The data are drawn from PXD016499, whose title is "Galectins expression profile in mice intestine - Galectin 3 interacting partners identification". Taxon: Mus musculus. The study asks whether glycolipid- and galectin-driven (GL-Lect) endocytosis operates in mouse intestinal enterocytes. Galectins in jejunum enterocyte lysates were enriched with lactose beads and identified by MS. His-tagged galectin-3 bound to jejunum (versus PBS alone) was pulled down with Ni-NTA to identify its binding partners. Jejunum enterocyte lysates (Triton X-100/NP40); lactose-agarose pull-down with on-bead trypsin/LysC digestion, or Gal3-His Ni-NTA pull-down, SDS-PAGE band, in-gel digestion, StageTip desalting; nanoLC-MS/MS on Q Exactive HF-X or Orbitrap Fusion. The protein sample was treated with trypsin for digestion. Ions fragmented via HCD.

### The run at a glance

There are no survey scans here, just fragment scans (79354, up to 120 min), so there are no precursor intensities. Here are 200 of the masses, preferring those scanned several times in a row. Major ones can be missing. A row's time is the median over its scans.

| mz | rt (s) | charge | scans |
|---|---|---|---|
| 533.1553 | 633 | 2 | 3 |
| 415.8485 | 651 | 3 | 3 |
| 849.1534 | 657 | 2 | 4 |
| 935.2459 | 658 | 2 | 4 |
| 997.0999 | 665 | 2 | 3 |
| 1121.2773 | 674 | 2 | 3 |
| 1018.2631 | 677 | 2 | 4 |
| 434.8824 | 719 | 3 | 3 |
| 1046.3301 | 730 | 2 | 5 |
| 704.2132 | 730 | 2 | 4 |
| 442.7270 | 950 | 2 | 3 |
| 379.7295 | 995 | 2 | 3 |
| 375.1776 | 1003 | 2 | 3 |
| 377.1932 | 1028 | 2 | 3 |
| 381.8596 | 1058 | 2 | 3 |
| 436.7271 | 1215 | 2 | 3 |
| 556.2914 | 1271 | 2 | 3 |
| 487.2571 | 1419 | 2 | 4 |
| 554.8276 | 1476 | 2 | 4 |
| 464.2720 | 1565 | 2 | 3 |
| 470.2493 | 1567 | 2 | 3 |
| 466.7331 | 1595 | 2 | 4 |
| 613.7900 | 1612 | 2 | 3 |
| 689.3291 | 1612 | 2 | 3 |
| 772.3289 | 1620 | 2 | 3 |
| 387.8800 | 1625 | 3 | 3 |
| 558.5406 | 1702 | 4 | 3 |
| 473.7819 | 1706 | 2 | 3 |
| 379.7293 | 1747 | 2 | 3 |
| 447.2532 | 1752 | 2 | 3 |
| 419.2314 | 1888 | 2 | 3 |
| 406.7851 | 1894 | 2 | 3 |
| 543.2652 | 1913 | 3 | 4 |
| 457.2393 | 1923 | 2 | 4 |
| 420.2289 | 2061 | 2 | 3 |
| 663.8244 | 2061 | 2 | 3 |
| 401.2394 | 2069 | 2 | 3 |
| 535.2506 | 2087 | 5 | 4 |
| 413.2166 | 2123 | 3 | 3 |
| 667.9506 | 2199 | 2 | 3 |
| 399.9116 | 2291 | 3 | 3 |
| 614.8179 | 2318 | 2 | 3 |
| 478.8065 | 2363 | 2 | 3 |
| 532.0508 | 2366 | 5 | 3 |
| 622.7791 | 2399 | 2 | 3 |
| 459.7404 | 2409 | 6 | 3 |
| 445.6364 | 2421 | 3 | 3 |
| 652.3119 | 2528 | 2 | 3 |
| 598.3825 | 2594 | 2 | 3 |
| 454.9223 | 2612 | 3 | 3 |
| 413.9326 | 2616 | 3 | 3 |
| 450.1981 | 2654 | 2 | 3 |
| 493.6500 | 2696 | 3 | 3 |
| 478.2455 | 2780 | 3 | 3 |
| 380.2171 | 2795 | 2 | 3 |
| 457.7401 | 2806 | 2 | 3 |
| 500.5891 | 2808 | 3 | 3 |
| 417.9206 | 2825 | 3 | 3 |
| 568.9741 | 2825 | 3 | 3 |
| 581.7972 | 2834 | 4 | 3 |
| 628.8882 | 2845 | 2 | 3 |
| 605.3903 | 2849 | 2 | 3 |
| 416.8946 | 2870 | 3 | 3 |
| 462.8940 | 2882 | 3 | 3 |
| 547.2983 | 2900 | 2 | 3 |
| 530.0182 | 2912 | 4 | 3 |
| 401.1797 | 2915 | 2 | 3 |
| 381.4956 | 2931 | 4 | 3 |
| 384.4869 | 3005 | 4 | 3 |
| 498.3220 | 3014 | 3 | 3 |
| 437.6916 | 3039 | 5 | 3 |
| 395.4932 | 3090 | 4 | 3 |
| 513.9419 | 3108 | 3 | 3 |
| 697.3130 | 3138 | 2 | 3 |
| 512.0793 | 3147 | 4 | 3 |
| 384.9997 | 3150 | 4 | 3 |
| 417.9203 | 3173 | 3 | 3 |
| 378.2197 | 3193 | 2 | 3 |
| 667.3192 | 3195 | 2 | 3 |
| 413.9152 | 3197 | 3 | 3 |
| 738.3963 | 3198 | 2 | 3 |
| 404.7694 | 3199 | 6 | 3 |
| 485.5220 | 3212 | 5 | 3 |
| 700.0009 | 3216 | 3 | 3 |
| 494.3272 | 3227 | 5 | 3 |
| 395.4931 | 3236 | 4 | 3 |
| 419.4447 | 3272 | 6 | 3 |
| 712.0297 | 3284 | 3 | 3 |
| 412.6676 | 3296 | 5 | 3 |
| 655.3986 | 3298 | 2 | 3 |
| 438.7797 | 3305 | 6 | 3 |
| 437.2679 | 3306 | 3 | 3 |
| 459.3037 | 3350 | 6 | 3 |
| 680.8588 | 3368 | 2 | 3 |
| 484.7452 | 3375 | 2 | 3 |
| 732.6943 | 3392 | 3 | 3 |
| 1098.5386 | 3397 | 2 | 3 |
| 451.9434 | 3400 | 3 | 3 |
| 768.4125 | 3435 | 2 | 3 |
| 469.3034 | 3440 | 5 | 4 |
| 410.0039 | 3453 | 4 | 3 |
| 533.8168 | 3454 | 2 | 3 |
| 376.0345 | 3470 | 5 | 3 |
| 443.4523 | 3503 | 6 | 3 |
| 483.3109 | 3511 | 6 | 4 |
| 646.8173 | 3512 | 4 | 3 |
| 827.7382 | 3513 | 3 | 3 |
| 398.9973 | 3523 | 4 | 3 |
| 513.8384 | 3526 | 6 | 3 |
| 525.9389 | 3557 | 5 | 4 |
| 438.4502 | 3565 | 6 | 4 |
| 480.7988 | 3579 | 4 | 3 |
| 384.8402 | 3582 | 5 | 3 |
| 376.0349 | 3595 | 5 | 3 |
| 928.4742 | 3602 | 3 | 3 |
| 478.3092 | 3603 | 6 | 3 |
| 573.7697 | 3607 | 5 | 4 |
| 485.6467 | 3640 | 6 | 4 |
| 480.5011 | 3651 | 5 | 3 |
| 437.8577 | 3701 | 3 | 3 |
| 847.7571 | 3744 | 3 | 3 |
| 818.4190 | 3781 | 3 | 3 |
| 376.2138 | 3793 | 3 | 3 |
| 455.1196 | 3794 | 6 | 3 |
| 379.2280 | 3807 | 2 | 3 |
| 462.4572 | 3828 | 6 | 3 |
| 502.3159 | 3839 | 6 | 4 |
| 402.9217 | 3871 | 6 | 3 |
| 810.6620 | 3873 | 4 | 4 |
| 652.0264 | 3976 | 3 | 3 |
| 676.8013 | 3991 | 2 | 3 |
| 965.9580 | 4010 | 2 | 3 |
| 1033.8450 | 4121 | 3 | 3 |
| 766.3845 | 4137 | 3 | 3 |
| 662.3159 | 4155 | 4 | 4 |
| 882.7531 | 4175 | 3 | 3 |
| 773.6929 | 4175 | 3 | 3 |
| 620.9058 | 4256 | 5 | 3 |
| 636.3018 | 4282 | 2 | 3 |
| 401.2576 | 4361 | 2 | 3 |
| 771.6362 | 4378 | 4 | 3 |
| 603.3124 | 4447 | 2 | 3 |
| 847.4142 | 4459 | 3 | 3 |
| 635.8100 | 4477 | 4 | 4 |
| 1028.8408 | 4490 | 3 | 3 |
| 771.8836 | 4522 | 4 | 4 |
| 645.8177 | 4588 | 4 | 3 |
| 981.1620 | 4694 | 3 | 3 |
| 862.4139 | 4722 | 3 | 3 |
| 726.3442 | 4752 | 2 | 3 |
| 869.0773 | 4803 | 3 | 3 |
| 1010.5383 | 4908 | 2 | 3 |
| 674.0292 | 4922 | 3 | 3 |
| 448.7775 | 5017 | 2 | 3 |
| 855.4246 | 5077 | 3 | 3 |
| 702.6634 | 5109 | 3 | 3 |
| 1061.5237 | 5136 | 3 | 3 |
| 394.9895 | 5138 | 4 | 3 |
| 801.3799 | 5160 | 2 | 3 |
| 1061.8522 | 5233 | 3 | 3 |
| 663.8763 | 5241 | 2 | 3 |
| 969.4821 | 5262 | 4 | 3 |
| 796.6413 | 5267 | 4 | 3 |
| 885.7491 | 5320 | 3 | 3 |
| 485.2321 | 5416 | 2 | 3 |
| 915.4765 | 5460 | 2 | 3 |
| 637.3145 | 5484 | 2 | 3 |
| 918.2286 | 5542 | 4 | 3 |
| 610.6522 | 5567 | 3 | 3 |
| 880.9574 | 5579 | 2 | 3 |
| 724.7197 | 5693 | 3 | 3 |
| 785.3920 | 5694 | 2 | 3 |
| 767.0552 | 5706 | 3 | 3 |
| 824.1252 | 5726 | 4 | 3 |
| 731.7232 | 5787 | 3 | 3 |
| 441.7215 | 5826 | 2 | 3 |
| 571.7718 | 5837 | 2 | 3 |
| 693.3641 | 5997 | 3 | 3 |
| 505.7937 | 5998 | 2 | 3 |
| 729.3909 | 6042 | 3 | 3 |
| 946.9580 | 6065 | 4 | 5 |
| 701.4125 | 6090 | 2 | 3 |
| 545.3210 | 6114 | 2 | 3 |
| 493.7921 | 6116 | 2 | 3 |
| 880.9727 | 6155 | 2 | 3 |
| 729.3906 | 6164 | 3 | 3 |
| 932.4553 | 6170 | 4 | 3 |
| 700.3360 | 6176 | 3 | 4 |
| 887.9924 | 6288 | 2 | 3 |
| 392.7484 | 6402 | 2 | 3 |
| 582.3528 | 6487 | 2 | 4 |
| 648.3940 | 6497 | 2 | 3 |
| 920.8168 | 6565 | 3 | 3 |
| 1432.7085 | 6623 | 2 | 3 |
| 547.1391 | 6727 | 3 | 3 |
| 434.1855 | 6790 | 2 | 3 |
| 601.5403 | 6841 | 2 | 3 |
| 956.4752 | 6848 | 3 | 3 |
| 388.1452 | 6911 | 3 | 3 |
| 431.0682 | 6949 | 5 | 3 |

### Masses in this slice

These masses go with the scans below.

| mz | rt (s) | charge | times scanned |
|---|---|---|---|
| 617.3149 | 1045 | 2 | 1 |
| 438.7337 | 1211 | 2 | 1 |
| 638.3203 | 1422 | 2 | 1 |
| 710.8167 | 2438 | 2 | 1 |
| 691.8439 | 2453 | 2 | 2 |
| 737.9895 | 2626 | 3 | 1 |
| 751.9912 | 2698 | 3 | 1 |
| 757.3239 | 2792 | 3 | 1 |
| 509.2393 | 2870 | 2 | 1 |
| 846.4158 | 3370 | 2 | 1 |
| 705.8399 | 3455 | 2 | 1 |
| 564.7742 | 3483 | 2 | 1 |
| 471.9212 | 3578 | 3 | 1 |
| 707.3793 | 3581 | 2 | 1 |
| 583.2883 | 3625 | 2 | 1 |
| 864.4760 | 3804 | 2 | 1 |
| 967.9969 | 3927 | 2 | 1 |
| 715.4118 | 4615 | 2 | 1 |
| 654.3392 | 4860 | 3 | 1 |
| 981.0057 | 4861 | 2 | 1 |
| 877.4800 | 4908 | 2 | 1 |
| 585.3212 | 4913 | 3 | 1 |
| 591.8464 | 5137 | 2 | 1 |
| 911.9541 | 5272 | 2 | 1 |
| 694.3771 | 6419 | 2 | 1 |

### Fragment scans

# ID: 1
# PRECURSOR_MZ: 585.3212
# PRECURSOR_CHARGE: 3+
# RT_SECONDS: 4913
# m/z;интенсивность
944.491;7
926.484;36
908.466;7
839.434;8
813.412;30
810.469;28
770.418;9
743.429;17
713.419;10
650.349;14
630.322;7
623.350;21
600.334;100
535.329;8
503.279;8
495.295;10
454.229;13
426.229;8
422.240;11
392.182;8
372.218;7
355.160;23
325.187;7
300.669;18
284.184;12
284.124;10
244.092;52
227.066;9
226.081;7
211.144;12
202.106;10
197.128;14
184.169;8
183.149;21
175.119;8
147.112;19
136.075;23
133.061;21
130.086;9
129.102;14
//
Proposed peptides:
1. APLNVQFSSPLPGEAVK 99%
Annotated peaks: y6 = 600.334; y8 = 810.469; internal PGEA = 355.160; internal PL-CO = 183.149; b6 = 623.350; y1 = 147.112; y6^2 = 300.669; y1-H2O = 129.102; internal PGEAV = 454.229; internal PL = 211.144; b5 = 495.295; internal PGE = 284.124; y7 = 713.419; y1-NH3 = 130.086; b7 = 770.418; y5 = 503.279; b8-H2O = 839.434; internal PLN = 325.187; b9 = 944.491

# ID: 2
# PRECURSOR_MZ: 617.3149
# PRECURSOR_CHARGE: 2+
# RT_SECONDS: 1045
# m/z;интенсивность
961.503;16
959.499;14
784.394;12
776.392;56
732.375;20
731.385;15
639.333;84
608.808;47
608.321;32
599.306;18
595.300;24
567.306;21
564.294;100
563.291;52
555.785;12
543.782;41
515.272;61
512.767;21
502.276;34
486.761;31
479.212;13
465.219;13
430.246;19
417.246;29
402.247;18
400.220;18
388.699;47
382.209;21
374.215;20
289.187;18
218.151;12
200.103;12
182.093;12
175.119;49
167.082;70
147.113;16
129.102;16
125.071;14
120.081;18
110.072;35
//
Proposed peptides:
1. FGGPVHHQAQR 99%
Annotated peaks: y5 = 639.333; y9^2 = 515.272; y6 = 776.392; y1 = 175.119; precursor-NH3^2 = 608.808; y6^2 = 388.699; y10^2 = 543.782; immonium H = 110.072; y4 = 502.276; y8^2 = 486.761; b6 = 595.300; a6 = 567.306; y3 = 374.215; internal PVHHQ = 599.306; immonium F = 120.081; internal HQAQ = 465.219; internal QA = 200.103

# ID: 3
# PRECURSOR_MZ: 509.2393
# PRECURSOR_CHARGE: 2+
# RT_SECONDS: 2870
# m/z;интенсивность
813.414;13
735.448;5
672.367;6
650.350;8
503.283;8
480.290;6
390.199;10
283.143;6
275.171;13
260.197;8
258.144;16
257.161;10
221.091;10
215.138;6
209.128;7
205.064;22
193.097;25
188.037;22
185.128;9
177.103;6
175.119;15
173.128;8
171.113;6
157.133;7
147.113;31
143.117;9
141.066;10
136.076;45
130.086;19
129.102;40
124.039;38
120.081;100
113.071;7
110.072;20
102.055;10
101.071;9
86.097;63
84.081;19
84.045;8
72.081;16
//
Proposed peptides:
1. GM[Oxidation]YFLDQK 99%
Annotated peaks: immonium F = 120.081; immonium L/I = 86.097; immonium Y = 136.076; y1-H2O = 129.102; y1 = 147.113; b2 = 205.064; immonium K-NH3 = 84.081; y1-NH3 = 130.086; y2-NH3 = 258.144; y2 = 275.171; y6 = 813.414; b2-CH4SO = 141.066; y2-H2O = 257.161; y3 = 390.199; immonium Q = 101.071; immonium Q-NH3 = 84.045; y4 = 503.283; y5 = 650.350

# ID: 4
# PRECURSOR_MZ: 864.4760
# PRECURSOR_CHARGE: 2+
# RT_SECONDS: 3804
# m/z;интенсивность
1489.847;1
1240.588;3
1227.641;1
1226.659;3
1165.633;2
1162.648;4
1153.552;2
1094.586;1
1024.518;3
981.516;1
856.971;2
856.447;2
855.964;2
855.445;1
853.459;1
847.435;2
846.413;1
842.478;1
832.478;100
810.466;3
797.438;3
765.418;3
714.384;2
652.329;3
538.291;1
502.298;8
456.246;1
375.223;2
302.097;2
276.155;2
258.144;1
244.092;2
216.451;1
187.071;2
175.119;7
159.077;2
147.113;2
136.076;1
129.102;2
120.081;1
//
Proposed peptides:
1. TAM[Oxidation]LLALQRPDVVER 60%
2. another sequence or form 40%
Annotated peaks: precursor-CH4SO^2 = 832.478; y4 = 502.298; y1 = 175.119; b11 = 1226.659; y6 = 714.384; y10-NH3 = 1165.633; precursor-NH3^2 = 855.964; b14-CH4SO = 1489.847; y7-NH3 = 853.459; b10-NH3 = 1094.586; y8-NH3 = 981.516

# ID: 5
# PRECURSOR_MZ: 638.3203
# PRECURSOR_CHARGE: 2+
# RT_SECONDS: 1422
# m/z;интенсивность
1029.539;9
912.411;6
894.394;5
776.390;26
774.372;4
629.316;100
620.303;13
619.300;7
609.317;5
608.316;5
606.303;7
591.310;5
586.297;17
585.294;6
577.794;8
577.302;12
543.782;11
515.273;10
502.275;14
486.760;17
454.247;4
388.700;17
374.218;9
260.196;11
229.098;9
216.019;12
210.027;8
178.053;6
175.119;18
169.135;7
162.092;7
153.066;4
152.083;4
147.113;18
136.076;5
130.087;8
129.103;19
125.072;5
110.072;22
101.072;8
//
Compared with scan 2, the neutral mass is about 42.01 Da heavier. Recurring here: scan 2's y1, y3, y4, y6, y6^2, y8^2, y9^2 and y10^2.
Proposed peptides:
1. [Acetyl]-FGGPVHHQAQR 90%
Annotated peaks: precursor-H2O^2 = 629.316; y6 = 776.390; immonium H = 110.072; y1 = 175.119; y6^2 = 388.700; y8^2 = 486.760; y4 = 502.275; y10^2 = 543.782; y9^2 = 515.273; y9 = 1029.539; y3 = 374.218; b2-H2O = 229.098; immonium Q = 101.072; b6-H2O = 619.300; a1 = 162.092; b7 = 774.372

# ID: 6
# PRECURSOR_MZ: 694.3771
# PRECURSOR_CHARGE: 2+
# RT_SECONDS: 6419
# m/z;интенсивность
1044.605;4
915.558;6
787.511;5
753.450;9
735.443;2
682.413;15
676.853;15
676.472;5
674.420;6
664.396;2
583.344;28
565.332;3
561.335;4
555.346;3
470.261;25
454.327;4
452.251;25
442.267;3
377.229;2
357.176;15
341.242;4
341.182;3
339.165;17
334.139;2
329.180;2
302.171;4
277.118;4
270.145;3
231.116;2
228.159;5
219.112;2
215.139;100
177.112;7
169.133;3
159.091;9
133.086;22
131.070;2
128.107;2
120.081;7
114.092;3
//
Proposed peptides:
1. [Acetyl]-LGGSLIVAFEGSPV 85%
2. another sequence or form 15%
Annotated peaks: y2 = 215.139; b6 = 583.344; b5-H2O = 452.251; b5 = 470.261; b4-H2O = 339.165; b4 = 357.176; b7 = 682.413; b8 = 753.450; immonium F = 120.081; y3 = 302.171; internal FE = 277.118; b6-H2O = 565.332; a5 = 442.267; b3 = 270.145; y4-H2O = 341.182; a6 = 555.346; a4 = 329.180; internal AF = 219.112; b7-H2O = 664.396; b8-H2O = 735.443; internal FEG = 334.139; a1 = 128.107

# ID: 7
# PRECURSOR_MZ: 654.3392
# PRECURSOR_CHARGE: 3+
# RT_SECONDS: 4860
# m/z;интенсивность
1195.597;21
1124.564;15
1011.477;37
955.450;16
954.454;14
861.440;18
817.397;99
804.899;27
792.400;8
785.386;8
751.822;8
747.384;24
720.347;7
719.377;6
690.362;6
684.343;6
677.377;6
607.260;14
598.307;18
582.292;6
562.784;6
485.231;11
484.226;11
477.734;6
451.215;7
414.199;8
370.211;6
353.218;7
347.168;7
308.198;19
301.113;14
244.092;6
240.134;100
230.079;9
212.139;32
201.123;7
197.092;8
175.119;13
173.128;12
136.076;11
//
Proposed peptides:
1. [Delta:H(2)C(2)]-VNIDGGAIALGHPLGASGC[Carbamidomethyl]R 80%
2. another sequence or form 20%
Annotated peaks: b2 = 240.134; y8 = 817.397; y10 = 1011.477; a2 = 212.139; y17^2 = 804.899; y16^2 = 747.384; y12 = 1195.597; y18^2 = 861.440; y12^2 = 598.307; y9 isotope = 955.450; y11 = 1124.564; y9 = 954.454; y6 = 607.260; internal DGGA = 301.113; y1 = 175.119; internal DGG = 230.079; y7 = 720.347; b3 = 353.218; b4-NH3 = 451.215; y11^2 = 562.784; y14^2 = 690.362; b6 = 582.292; y9^2 = 477.734

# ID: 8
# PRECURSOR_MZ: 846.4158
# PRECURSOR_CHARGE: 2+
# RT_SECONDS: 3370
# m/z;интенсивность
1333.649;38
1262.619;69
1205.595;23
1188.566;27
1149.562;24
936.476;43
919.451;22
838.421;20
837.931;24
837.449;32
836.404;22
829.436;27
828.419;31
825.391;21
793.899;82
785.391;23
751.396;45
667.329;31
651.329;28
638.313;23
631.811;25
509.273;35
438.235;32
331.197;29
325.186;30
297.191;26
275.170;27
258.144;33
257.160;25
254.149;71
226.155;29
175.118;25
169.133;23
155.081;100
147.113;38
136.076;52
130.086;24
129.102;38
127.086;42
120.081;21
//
Proposed peptides: unassigned

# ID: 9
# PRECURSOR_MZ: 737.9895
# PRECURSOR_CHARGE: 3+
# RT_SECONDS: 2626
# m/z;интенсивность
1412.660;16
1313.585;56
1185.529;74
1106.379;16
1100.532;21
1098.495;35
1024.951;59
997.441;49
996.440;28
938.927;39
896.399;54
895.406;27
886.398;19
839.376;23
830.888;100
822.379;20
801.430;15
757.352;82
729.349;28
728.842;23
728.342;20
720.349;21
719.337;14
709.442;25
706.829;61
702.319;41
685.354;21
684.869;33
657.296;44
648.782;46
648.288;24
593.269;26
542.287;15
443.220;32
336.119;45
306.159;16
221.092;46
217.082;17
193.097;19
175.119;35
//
Proposed peptides:
1. YGDSEFTVQSTTGHC[Carbamidomethyl]VHMR 99%
Annotated peaks: y14^2 = 830.888; y13^2 = 757.352; y10 = 1185.529; y12^2 = 706.829; y18^2 = 1024.951; y11 = 1313.585; y7 = 896.399; y8 = 997.441; b2 = 221.092; y11-NH3^2 = 648.782; b3 = 336.119; y11^2 = 657.296; y5 = 702.319; y16^2 = 938.927; y1 = 175.119; y9 = 1098.495; y3 = 443.220; y17^2 = 996.440; y15^2 = 895.406; y10^2 = 593.269; y11-H2O^2 = 648.288; y6 = 839.376; y14-NH3^2 = 822.379; a2 = 193.097; y15-H2O^2 = 886.398; internal SE = 217.082; y12 = 1412.660; y2 = 306.159; y4 = 542.287

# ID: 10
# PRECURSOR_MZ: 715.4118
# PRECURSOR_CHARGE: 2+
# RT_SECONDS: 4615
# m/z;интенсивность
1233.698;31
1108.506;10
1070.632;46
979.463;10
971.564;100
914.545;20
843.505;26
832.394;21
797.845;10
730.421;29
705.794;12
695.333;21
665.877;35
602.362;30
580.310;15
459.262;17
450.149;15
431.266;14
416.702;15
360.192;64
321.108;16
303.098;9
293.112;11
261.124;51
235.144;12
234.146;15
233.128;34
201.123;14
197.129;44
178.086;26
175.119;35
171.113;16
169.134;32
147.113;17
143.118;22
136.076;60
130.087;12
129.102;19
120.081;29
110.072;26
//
Proposed peptides:
1. VPYVGALQGGLTVR 99%
Annotated peaks: y10 = 971.564; b3 = 360.192; immonium Y = 136.076; internal PY = 261.124; y11 = 1070.632; b2 = 197.129; y1 = 175.119; y13^2 = 665.877; internal PY-CO = 233.128; a2 = 169.134; y12 = 1233.698; y6 = 602.362; y7 = 730.421; y8 = 843.505; internal GL-CO = 143.118; y9 = 914.545; b4 = 459.262; internal GL = 171.113; a4 = 431.266; internal TV = 201.123

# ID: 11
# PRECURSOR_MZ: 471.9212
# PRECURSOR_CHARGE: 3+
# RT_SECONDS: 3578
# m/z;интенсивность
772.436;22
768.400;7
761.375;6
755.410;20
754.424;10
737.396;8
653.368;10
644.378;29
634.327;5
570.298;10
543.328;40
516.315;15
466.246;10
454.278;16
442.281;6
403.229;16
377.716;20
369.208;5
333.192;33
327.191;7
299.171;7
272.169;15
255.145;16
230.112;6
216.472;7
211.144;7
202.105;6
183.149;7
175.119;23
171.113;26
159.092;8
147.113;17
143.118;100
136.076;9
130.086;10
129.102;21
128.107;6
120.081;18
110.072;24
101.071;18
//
Proposed peptides:
1. KEQFLDHLLDR 99%
Annotated peaks: immonium H = 110.072; y1 = 175.119; immonium Q = 101.071; immonium F = 120.081; y3 = 403.229; y4 = 516.315; y9-NH3^2 = 570.298; precursor-NH3^3 = 466.246; y5 = 653.368; y5^2 = 327.191; y6 = 768.400; b6 = 761.375; y10-H2O^2 = 634.327

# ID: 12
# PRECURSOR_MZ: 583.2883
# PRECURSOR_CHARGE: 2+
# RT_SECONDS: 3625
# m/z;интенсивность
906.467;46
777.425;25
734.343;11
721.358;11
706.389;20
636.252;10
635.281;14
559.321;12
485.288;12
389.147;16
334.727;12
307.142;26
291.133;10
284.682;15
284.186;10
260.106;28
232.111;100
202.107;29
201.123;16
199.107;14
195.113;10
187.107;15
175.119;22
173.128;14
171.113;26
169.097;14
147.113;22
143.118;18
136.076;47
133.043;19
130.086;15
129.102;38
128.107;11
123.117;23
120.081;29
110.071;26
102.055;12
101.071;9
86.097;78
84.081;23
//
Proposed peptides:
1. C[Carbamidomethyl]VEAFVEVGR 99%
Annotated peaks: a2 = 232.111; y8 = 906.467; immonium F = 120.081; b2 = 260.106; y7 = 777.425; y1 = 175.119; y6 = 706.389; a1 = 133.043; b3 = 389.147; y5 = 559.321; immonium E = 102.055

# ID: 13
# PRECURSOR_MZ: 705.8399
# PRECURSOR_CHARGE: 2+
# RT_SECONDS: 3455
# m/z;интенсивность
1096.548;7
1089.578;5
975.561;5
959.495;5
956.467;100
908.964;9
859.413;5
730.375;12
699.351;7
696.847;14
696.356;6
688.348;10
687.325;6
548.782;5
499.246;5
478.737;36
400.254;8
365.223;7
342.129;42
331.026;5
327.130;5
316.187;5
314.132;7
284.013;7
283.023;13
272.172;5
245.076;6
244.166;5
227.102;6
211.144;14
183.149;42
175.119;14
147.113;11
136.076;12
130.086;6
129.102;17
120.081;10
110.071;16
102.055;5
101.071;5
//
Proposed peptides:
1. [Formyl]-SEPIPESNEGPVK 80%
2. S[Formyl]EPIPESNEGPVK 10%
Annotated peaks for the first candidate: y9 = 956.467; b3 = 342.129; internal PI-CO = 183.149; y9^2 = 478.737; y1-H2O = 129.102; internal PI = 211.144; y7 = 730.375; y1 = 147.113; y4 = 400.254; a3 = 314.132; y1-NH3 = 130.086; b2 = 245.076; internal EP = 227.102; y8 = 859.413; immonium E = 102.055

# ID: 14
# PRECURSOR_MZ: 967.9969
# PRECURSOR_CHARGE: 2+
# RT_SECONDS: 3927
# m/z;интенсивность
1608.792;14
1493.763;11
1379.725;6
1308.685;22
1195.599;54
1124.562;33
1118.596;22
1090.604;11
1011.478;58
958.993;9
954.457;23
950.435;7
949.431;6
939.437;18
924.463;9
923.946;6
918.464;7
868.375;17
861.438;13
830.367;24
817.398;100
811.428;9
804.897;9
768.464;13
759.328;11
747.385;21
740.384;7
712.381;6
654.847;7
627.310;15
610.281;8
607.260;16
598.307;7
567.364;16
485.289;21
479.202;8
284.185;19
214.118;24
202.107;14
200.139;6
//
Proposed peptides:
1. VNIDGGAIALGHPLGASGC[Carbamidomethyl]R 99%
Annotated peaks: y8 = 817.398; y10 = 1011.478; y12 = 1195.599; y11 = 1124.562; b2 = 214.118; y9 = 954.457; b12 = 1118.596; y13 = 1308.685; y16^2 = 747.385; y6 = 607.260; b7 = 627.310; y17 = 1608.792; y18^2 = 861.438; a12 = 1090.604; y16 = 1493.763; y17^2 = 804.897; b9 = 811.428; precursor-H2O^2 = 958.993; b7-NH3 = 610.281; y4 = 479.202; y12^2 = 598.307; y13^2 = 654.847; y19^2 = 918.464; y14 = 1379.725

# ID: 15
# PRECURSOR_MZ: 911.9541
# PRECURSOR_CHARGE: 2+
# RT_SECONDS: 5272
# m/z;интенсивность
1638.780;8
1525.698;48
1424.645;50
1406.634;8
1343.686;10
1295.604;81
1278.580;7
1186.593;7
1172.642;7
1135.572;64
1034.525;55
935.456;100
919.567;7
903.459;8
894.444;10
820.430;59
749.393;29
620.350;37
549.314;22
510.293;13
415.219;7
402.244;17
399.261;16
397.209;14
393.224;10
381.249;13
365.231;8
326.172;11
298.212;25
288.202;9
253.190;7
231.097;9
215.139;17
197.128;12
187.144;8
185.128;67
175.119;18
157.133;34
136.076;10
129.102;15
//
Proposed peptides:
1. ALLTEC[Carbamidomethyl]TVDAEAFNLR 99%
Annotated peaks: y8 = 935.456; y11 = 1295.604; b2 = 185.128; y10 = 1135.572; y7 = 820.430; y9 = 1034.525; y12 = 1424.645; y13 = 1525.698; y5 = 620.350; a2 = 157.133; y6 = 749.393; b3 = 298.212; y4 = 549.314; y1 = 175.119; internal LT = 215.139; y3 = 402.244; b4 = 399.261; b5-H2O = 510.293; b4-H2O = 381.249; internal LT-H2O = 197.128; y2 = 288.202; internal TE = 231.097; y14 = 1638.780; internal LT-CO = 187.144; y12-H2O = 1406.634; y11-NH3 = 1278.580

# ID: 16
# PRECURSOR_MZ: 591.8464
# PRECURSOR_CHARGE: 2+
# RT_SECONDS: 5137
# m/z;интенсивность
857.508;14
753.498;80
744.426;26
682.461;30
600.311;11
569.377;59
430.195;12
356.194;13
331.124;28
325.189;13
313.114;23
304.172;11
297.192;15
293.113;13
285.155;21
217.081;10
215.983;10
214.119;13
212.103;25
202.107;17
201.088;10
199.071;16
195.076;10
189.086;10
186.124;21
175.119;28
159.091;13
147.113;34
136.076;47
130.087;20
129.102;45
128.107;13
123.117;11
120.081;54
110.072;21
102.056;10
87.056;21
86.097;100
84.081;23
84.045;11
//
Proposed peptides:
1. DTNVALPLALR 99%
Annotated peaks: immonium L/I = 86.097; y7 = 753.498; y5 = 569.377; y6 = 682.461; y1 = 175.119; b3 = 331.124; b3-H2O = 313.114; internal NVA = 285.155; internal NV-CO = 186.124; immonium N = 87.056; b2-H2O = 199.071; internal NV = 214.119; b4 = 430.195; b2 = 217.081; a2 = 189.086

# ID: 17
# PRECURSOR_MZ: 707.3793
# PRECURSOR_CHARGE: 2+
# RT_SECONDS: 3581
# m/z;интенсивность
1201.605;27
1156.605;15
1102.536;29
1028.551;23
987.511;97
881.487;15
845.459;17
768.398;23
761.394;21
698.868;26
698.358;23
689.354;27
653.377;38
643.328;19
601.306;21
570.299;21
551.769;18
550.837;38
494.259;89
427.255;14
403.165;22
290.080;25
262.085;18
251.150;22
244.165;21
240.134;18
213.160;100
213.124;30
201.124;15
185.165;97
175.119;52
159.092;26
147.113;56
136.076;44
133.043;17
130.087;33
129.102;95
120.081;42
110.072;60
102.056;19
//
The same neutral mass as scan 11, at another charge and at about the same time. Recurring here: scan 11's y1, y5 and y6.
Proposed peptides:
1. KEQFLDHLLDR 99%
Annotated peaks: immonium H = 110.072; y1 = 175.119; immonium F = 120.081; y5 = 653.377; precursor-NH3^2 = 698.868; y6 = 768.398; y8 = 1028.551; y9-NH3^2 = 570.299; b6 = 761.394; y10^2 = 643.328; immonium E = 102.056; b2-H2O = 240.134; y7 = 881.487; y9 = 1156.605

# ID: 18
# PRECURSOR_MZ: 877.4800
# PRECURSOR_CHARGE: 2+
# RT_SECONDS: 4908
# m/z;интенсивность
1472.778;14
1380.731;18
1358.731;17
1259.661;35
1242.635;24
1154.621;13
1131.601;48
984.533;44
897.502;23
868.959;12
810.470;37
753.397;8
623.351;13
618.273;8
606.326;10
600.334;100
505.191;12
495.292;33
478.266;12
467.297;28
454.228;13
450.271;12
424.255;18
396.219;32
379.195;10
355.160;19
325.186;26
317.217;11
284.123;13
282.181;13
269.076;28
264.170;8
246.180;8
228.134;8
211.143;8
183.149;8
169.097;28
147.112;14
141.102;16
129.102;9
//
Same neutral mass as scan 1, in a different charge state and at about the same time. Recurring here: scan 1's b5, b6, y1, y6 and y8.
Proposed peptides:
1. APLNVQFSSPLPGEAVK 99%
Annotated peaks: y6 = 600.334; y11 = 1131.601; y10 = 984.533; y8 = 810.470; y12 = 1259.661; b5 = 495.292; b4 = 396.219; b2 = 169.097; a5 = 467.297; internal PLN = 325.186; y12-NH3 = 1242.635; y9 = 897.502; internal PGEA = 355.160; internal PLNV = 424.255; y13 = 1358.731; a2 = 141.102; y1 = 147.112; y14 = 1472.778; internal PGEAV = 454.228; b6 = 623.351; b3 = 282.181; internal PGE = 284.123; b11 = 1154.621; b5-NH3 = 478.266; precursor-NH3^2 = 868.959; y3 = 317.217; b6-NH3 = 606.326; b4-NH3 = 379.195; y1-H2O = 129.102; internal PL = 211.143; y2 = 246.180; internal PL-CO = 183.149; internal LN = 228.134; b7-NH3 = 753.397; b3-H2O = 264.170

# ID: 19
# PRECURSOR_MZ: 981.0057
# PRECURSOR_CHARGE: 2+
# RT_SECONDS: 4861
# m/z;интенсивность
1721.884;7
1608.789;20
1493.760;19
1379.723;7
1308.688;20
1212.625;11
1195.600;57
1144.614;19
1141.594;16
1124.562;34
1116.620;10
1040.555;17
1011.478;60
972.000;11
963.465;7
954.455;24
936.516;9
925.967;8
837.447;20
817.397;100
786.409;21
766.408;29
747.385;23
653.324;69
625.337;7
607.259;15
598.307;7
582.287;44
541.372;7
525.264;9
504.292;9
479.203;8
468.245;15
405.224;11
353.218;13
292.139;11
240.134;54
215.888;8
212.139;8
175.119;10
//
Compared with scan 14, the neutral mass is about 26.02 Da heavier. Recurring here: that scan's y11, y12, y12^2, y13, y14, y16, y16^2 and y17. Moved by the same mass: scan 14's b2 to 240.134, b7 to 653.324, b9 to 837.447, b12 to 1144.614.
Proposed peptides:
1. [Delta:H(2)C(2)]-VNIDGGAIALGHPLGASGC[Carbamidomethyl]R 90%
Annotated peaks: y8 = 817.397; b7 = 653.324; y10 = 1011.478; y12 = 1195.600; b2 = 240.134; b6 = 582.287; y11 = 1124.562; b8 = 766.408; y9 = 954.455; y16^2 = 747.385; y17 = 1608.789; y13 = 1308.688; b9 = 837.447; b12 = 1144.614; y16 = 1493.760; y6 = 607.259; b4 = 468.245; b3 = 353.218; precursor-H2O^2 = 972.000; internal GHP = 292.139; internal LGHP = 405.224; y1 = 175.119; a12 = 1116.620; b5 = 525.264; y4 = 479.203; a2 = 212.139; y18 = 1721.884; y14 = 1379.723; y12^2 = 598.307

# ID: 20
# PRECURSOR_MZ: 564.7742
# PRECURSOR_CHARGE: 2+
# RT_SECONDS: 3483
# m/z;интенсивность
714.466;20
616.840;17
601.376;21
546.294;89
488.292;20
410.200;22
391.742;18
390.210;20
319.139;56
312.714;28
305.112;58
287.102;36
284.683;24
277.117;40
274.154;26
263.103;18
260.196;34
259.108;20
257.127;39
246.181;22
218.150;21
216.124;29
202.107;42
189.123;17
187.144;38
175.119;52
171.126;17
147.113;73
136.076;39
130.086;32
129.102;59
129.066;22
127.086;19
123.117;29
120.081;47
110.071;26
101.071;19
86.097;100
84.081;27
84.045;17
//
Proposed peptides: no confident match

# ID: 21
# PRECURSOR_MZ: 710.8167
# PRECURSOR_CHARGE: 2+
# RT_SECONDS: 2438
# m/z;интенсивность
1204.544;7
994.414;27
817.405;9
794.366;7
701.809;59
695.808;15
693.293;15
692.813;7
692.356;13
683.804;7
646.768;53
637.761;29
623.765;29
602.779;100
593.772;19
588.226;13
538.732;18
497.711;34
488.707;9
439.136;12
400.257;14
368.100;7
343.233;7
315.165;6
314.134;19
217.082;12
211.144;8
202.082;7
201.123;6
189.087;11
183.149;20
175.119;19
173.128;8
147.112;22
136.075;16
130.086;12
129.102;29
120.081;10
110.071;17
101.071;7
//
Proposed peptides:
1. SEPIPESNEGPVK + a calcium ion in place of two protons (+37.947 Da) (site open) 90%
Annotated peaks: y11^2 = 602.779; precursor-H2O^2 = 701.809; y9^2 = 497.711; y1-H2O = 129.102; y9 = 994.414; y1 = 147.112; internal PI-CO = 183.149; y11-H2O^2 = 593.772; b3 = 314.134; y4 = 400.257; b2 = 217.082; y1-NH3 = 130.086; a2 = 189.087; y9-H2O^2 = 488.707; internal PI = 211.144; y3 = 343.233; y11 = 1204.544; internal SN = 202.082

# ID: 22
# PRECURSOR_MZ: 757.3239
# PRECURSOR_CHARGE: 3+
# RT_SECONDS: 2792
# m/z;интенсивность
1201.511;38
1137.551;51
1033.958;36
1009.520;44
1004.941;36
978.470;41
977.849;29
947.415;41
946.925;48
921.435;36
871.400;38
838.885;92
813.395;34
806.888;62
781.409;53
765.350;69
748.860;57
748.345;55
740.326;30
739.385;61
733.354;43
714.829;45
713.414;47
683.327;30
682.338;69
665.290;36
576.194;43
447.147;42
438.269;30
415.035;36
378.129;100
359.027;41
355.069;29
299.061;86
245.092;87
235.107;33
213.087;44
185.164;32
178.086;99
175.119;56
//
Proposed peptides:
1. [Acetyl]-YGDSEFTVQSTTGHC[Carbamidomethyl]VHM[Oxidation]R 35%
2. another sequence or form 65%
Annotated peaks: b3 = 378.129; a1 = 178.086; y14^2 = 838.885; b2-H2O = 245.092; y13^2 = 765.350; y14-CH4SO^2 = 806.888; y1 = 175.119; y16^2 = 946.925; y12^2 = 714.829; b5-H2O = 576.194; y13-CH4SO^2 = 733.354; b4-H2O = 447.147; y10 = 1201.511; y11^2 = 665.290; a2 = 235.107

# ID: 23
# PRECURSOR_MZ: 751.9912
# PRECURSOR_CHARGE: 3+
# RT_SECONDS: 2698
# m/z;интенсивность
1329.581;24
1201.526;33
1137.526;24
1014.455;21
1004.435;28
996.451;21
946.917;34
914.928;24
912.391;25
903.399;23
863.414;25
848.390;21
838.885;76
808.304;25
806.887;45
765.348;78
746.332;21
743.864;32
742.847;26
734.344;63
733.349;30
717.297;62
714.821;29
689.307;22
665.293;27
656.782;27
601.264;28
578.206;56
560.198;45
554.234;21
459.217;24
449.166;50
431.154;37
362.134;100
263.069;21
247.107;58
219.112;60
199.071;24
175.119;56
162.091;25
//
Proposed peptides:
1. [Delta:H(2)C(2)]-YGDSEFTVQSTTGHC[Carbamidomethyl]VHM[Oxidation]R 85%
2. another sequence or form 15%
Annotated peaks: b3 = 362.134; y13^2 = 765.348; y14^2 = 838.885; a2 = 219.112; b2 = 247.107; y1 = 175.119; b5 = 578.206; b4 = 449.166; y14-CH4SO^2 = 806.887; b5-H2O = 560.198; b4-H2O = 431.154; y16^2 = 946.917; y10 = 1201.526; y13-CH4SO^2 = 733.349; y12^2 = 714.821; y17^2 = 1004.435; y10^2 = 601.264; y11-NH3^2 = 656.782; y11^2 = 665.293; b7-H2O = 808.304; a1 = 162.091; y7 = 912.391; y16-CH4SO^2 = 914.928; y3 = 459.217; y11 = 1329.581; y10-CH4SO = 1137.526; y15^2 = 903.399; y7-CH4SO = 848.390

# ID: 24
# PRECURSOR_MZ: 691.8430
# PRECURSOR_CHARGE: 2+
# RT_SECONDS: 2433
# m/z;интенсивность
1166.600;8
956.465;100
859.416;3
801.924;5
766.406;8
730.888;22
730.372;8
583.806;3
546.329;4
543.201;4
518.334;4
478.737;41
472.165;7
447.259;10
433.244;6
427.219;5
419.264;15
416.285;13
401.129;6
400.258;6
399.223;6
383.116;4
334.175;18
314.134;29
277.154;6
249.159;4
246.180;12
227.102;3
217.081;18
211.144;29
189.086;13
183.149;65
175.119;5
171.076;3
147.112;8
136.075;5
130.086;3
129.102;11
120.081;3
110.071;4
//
Relative to scan 21, the neutral mass is about 37.95 Da lighter. Recurring here: scan 21's b2, b3, y1 and y4. Shifted by that mass, divided by the ion's charge: scan 21's y9 to 956.465, y9^2 to 478.737, y11 to 1166.600, y11^2 to 583.806.
Proposed peptides:
1. SEPIPESNEGPVK 99%
Annotated peaks: y9 = 956.465; internal PI-CO = 183.149; y9^2 = 478.737; internal PI = 211.144; b3 = 314.134; b2 = 217.081; a2 = 189.086; y2 = 246.180; y1-H2O = 129.102; y11 = 1166.600; y1 = 147.112; y7 = 730.372; y4 = 400.258; a4 = 399.223; b4 = 427.219; y11^2 = 583.806; internal EP = 227.102; y8 = 859.416; y1-NH3 = 130.086

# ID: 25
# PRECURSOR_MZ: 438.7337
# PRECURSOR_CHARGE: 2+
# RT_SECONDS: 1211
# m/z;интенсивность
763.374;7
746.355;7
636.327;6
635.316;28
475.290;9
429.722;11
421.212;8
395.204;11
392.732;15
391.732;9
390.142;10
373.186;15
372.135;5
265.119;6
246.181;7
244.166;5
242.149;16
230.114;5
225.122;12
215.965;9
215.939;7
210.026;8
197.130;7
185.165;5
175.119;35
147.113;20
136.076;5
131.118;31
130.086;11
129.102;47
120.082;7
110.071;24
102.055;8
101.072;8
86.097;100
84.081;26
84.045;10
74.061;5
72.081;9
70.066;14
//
Proposed peptides:
1. LQC[Carbamidomethyl]TQVK 99%
Annotated peaks: immonium L/I = 86.097; y1-H2O = 129.102; y5 = 635.316; immonium K-NH3 = 84.081; y1 = 147.113; b2 = 242.149; y6-H2O^2 = 373.186; b2-NH3 = 225.122; precursor-H2O^2 = 429.722; y1-NH3 = 130.086; internal QC[Carbamidomethyl]T = 390.142; immonium Q-NH3 = 84.045; immonium V = 72.081; y4 = 475.290; immonium Q = 101.072; y2 = 246.181; y6-NH3 = 746.355; y6 = 763.374; internal TQ = 230.114; internal QC[Carbamidomethyl]T-H2O = 372.135; immonium T = 74.061

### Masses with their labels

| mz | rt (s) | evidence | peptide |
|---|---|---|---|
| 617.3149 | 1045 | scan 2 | FGGPVHHQAQR |
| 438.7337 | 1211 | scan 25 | LQC[Carbamidomethyl]TQVK |
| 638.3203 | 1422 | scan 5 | [Acetyl]-FGGPVHHQAQR |
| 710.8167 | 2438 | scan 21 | SEPIPESNEGPVK plus a calcium ion in place of two protons (+37.947 Da), site not determined |
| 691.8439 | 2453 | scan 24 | SEPIPESNEGPVK |
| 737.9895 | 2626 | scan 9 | YGDSEFTVQSTTGHC[Carbamidomethyl]VHMR |
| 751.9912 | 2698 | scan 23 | [Delta:H(2)C(2)]-YGDSEFTVQSTTGHC[Carbamidomethyl]VHM[Oxidation]R |
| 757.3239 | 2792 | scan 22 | [Acetyl]-YGDSEFTVQSTTGHC[Carbamidomethyl]VHM[Oxidation]R (only a guess) |
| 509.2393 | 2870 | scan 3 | GM[Oxidation]YFLDQK |
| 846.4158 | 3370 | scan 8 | unknown |
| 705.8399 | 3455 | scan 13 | [Formyl]-SEPIPESNEGPVK (site uncertain) |
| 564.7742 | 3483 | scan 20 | unknown |
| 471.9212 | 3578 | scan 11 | KEQFLDHLLDR |
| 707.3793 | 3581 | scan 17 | KEQFLDHLLDR |
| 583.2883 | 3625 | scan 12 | C[Carbamidomethyl]VEAFVEVGR |
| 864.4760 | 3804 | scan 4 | TAM[Oxidation]LLALQRPDVVER (uncertain) |
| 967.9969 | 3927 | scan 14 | VNIDGGAIALGHPLGASGC[Carbamidomethyl]R |
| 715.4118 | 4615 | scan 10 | VPYVGALQGGLTVR |
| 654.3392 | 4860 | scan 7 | [Delta:H(2)C(2)]-VNIDGGAIALGHPLGASGC[Carbamidomethyl]R (uncertain) |
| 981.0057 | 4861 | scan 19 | [Delta:H(2)C(2)]-VNIDGGAIALGHPLGASGC[Carbamidomethyl]R |
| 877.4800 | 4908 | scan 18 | APLNVQFSSPLPGEAVK |
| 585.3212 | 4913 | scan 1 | APLNVQFSSPLPGEAVK |
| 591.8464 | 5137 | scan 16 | DTNVALPLALR |
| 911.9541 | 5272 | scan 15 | ALLTEC[Carbamidomethyl]TVDAEAFNLR |
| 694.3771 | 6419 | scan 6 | [Acetyl]-LGGSLIVAFEGSPV |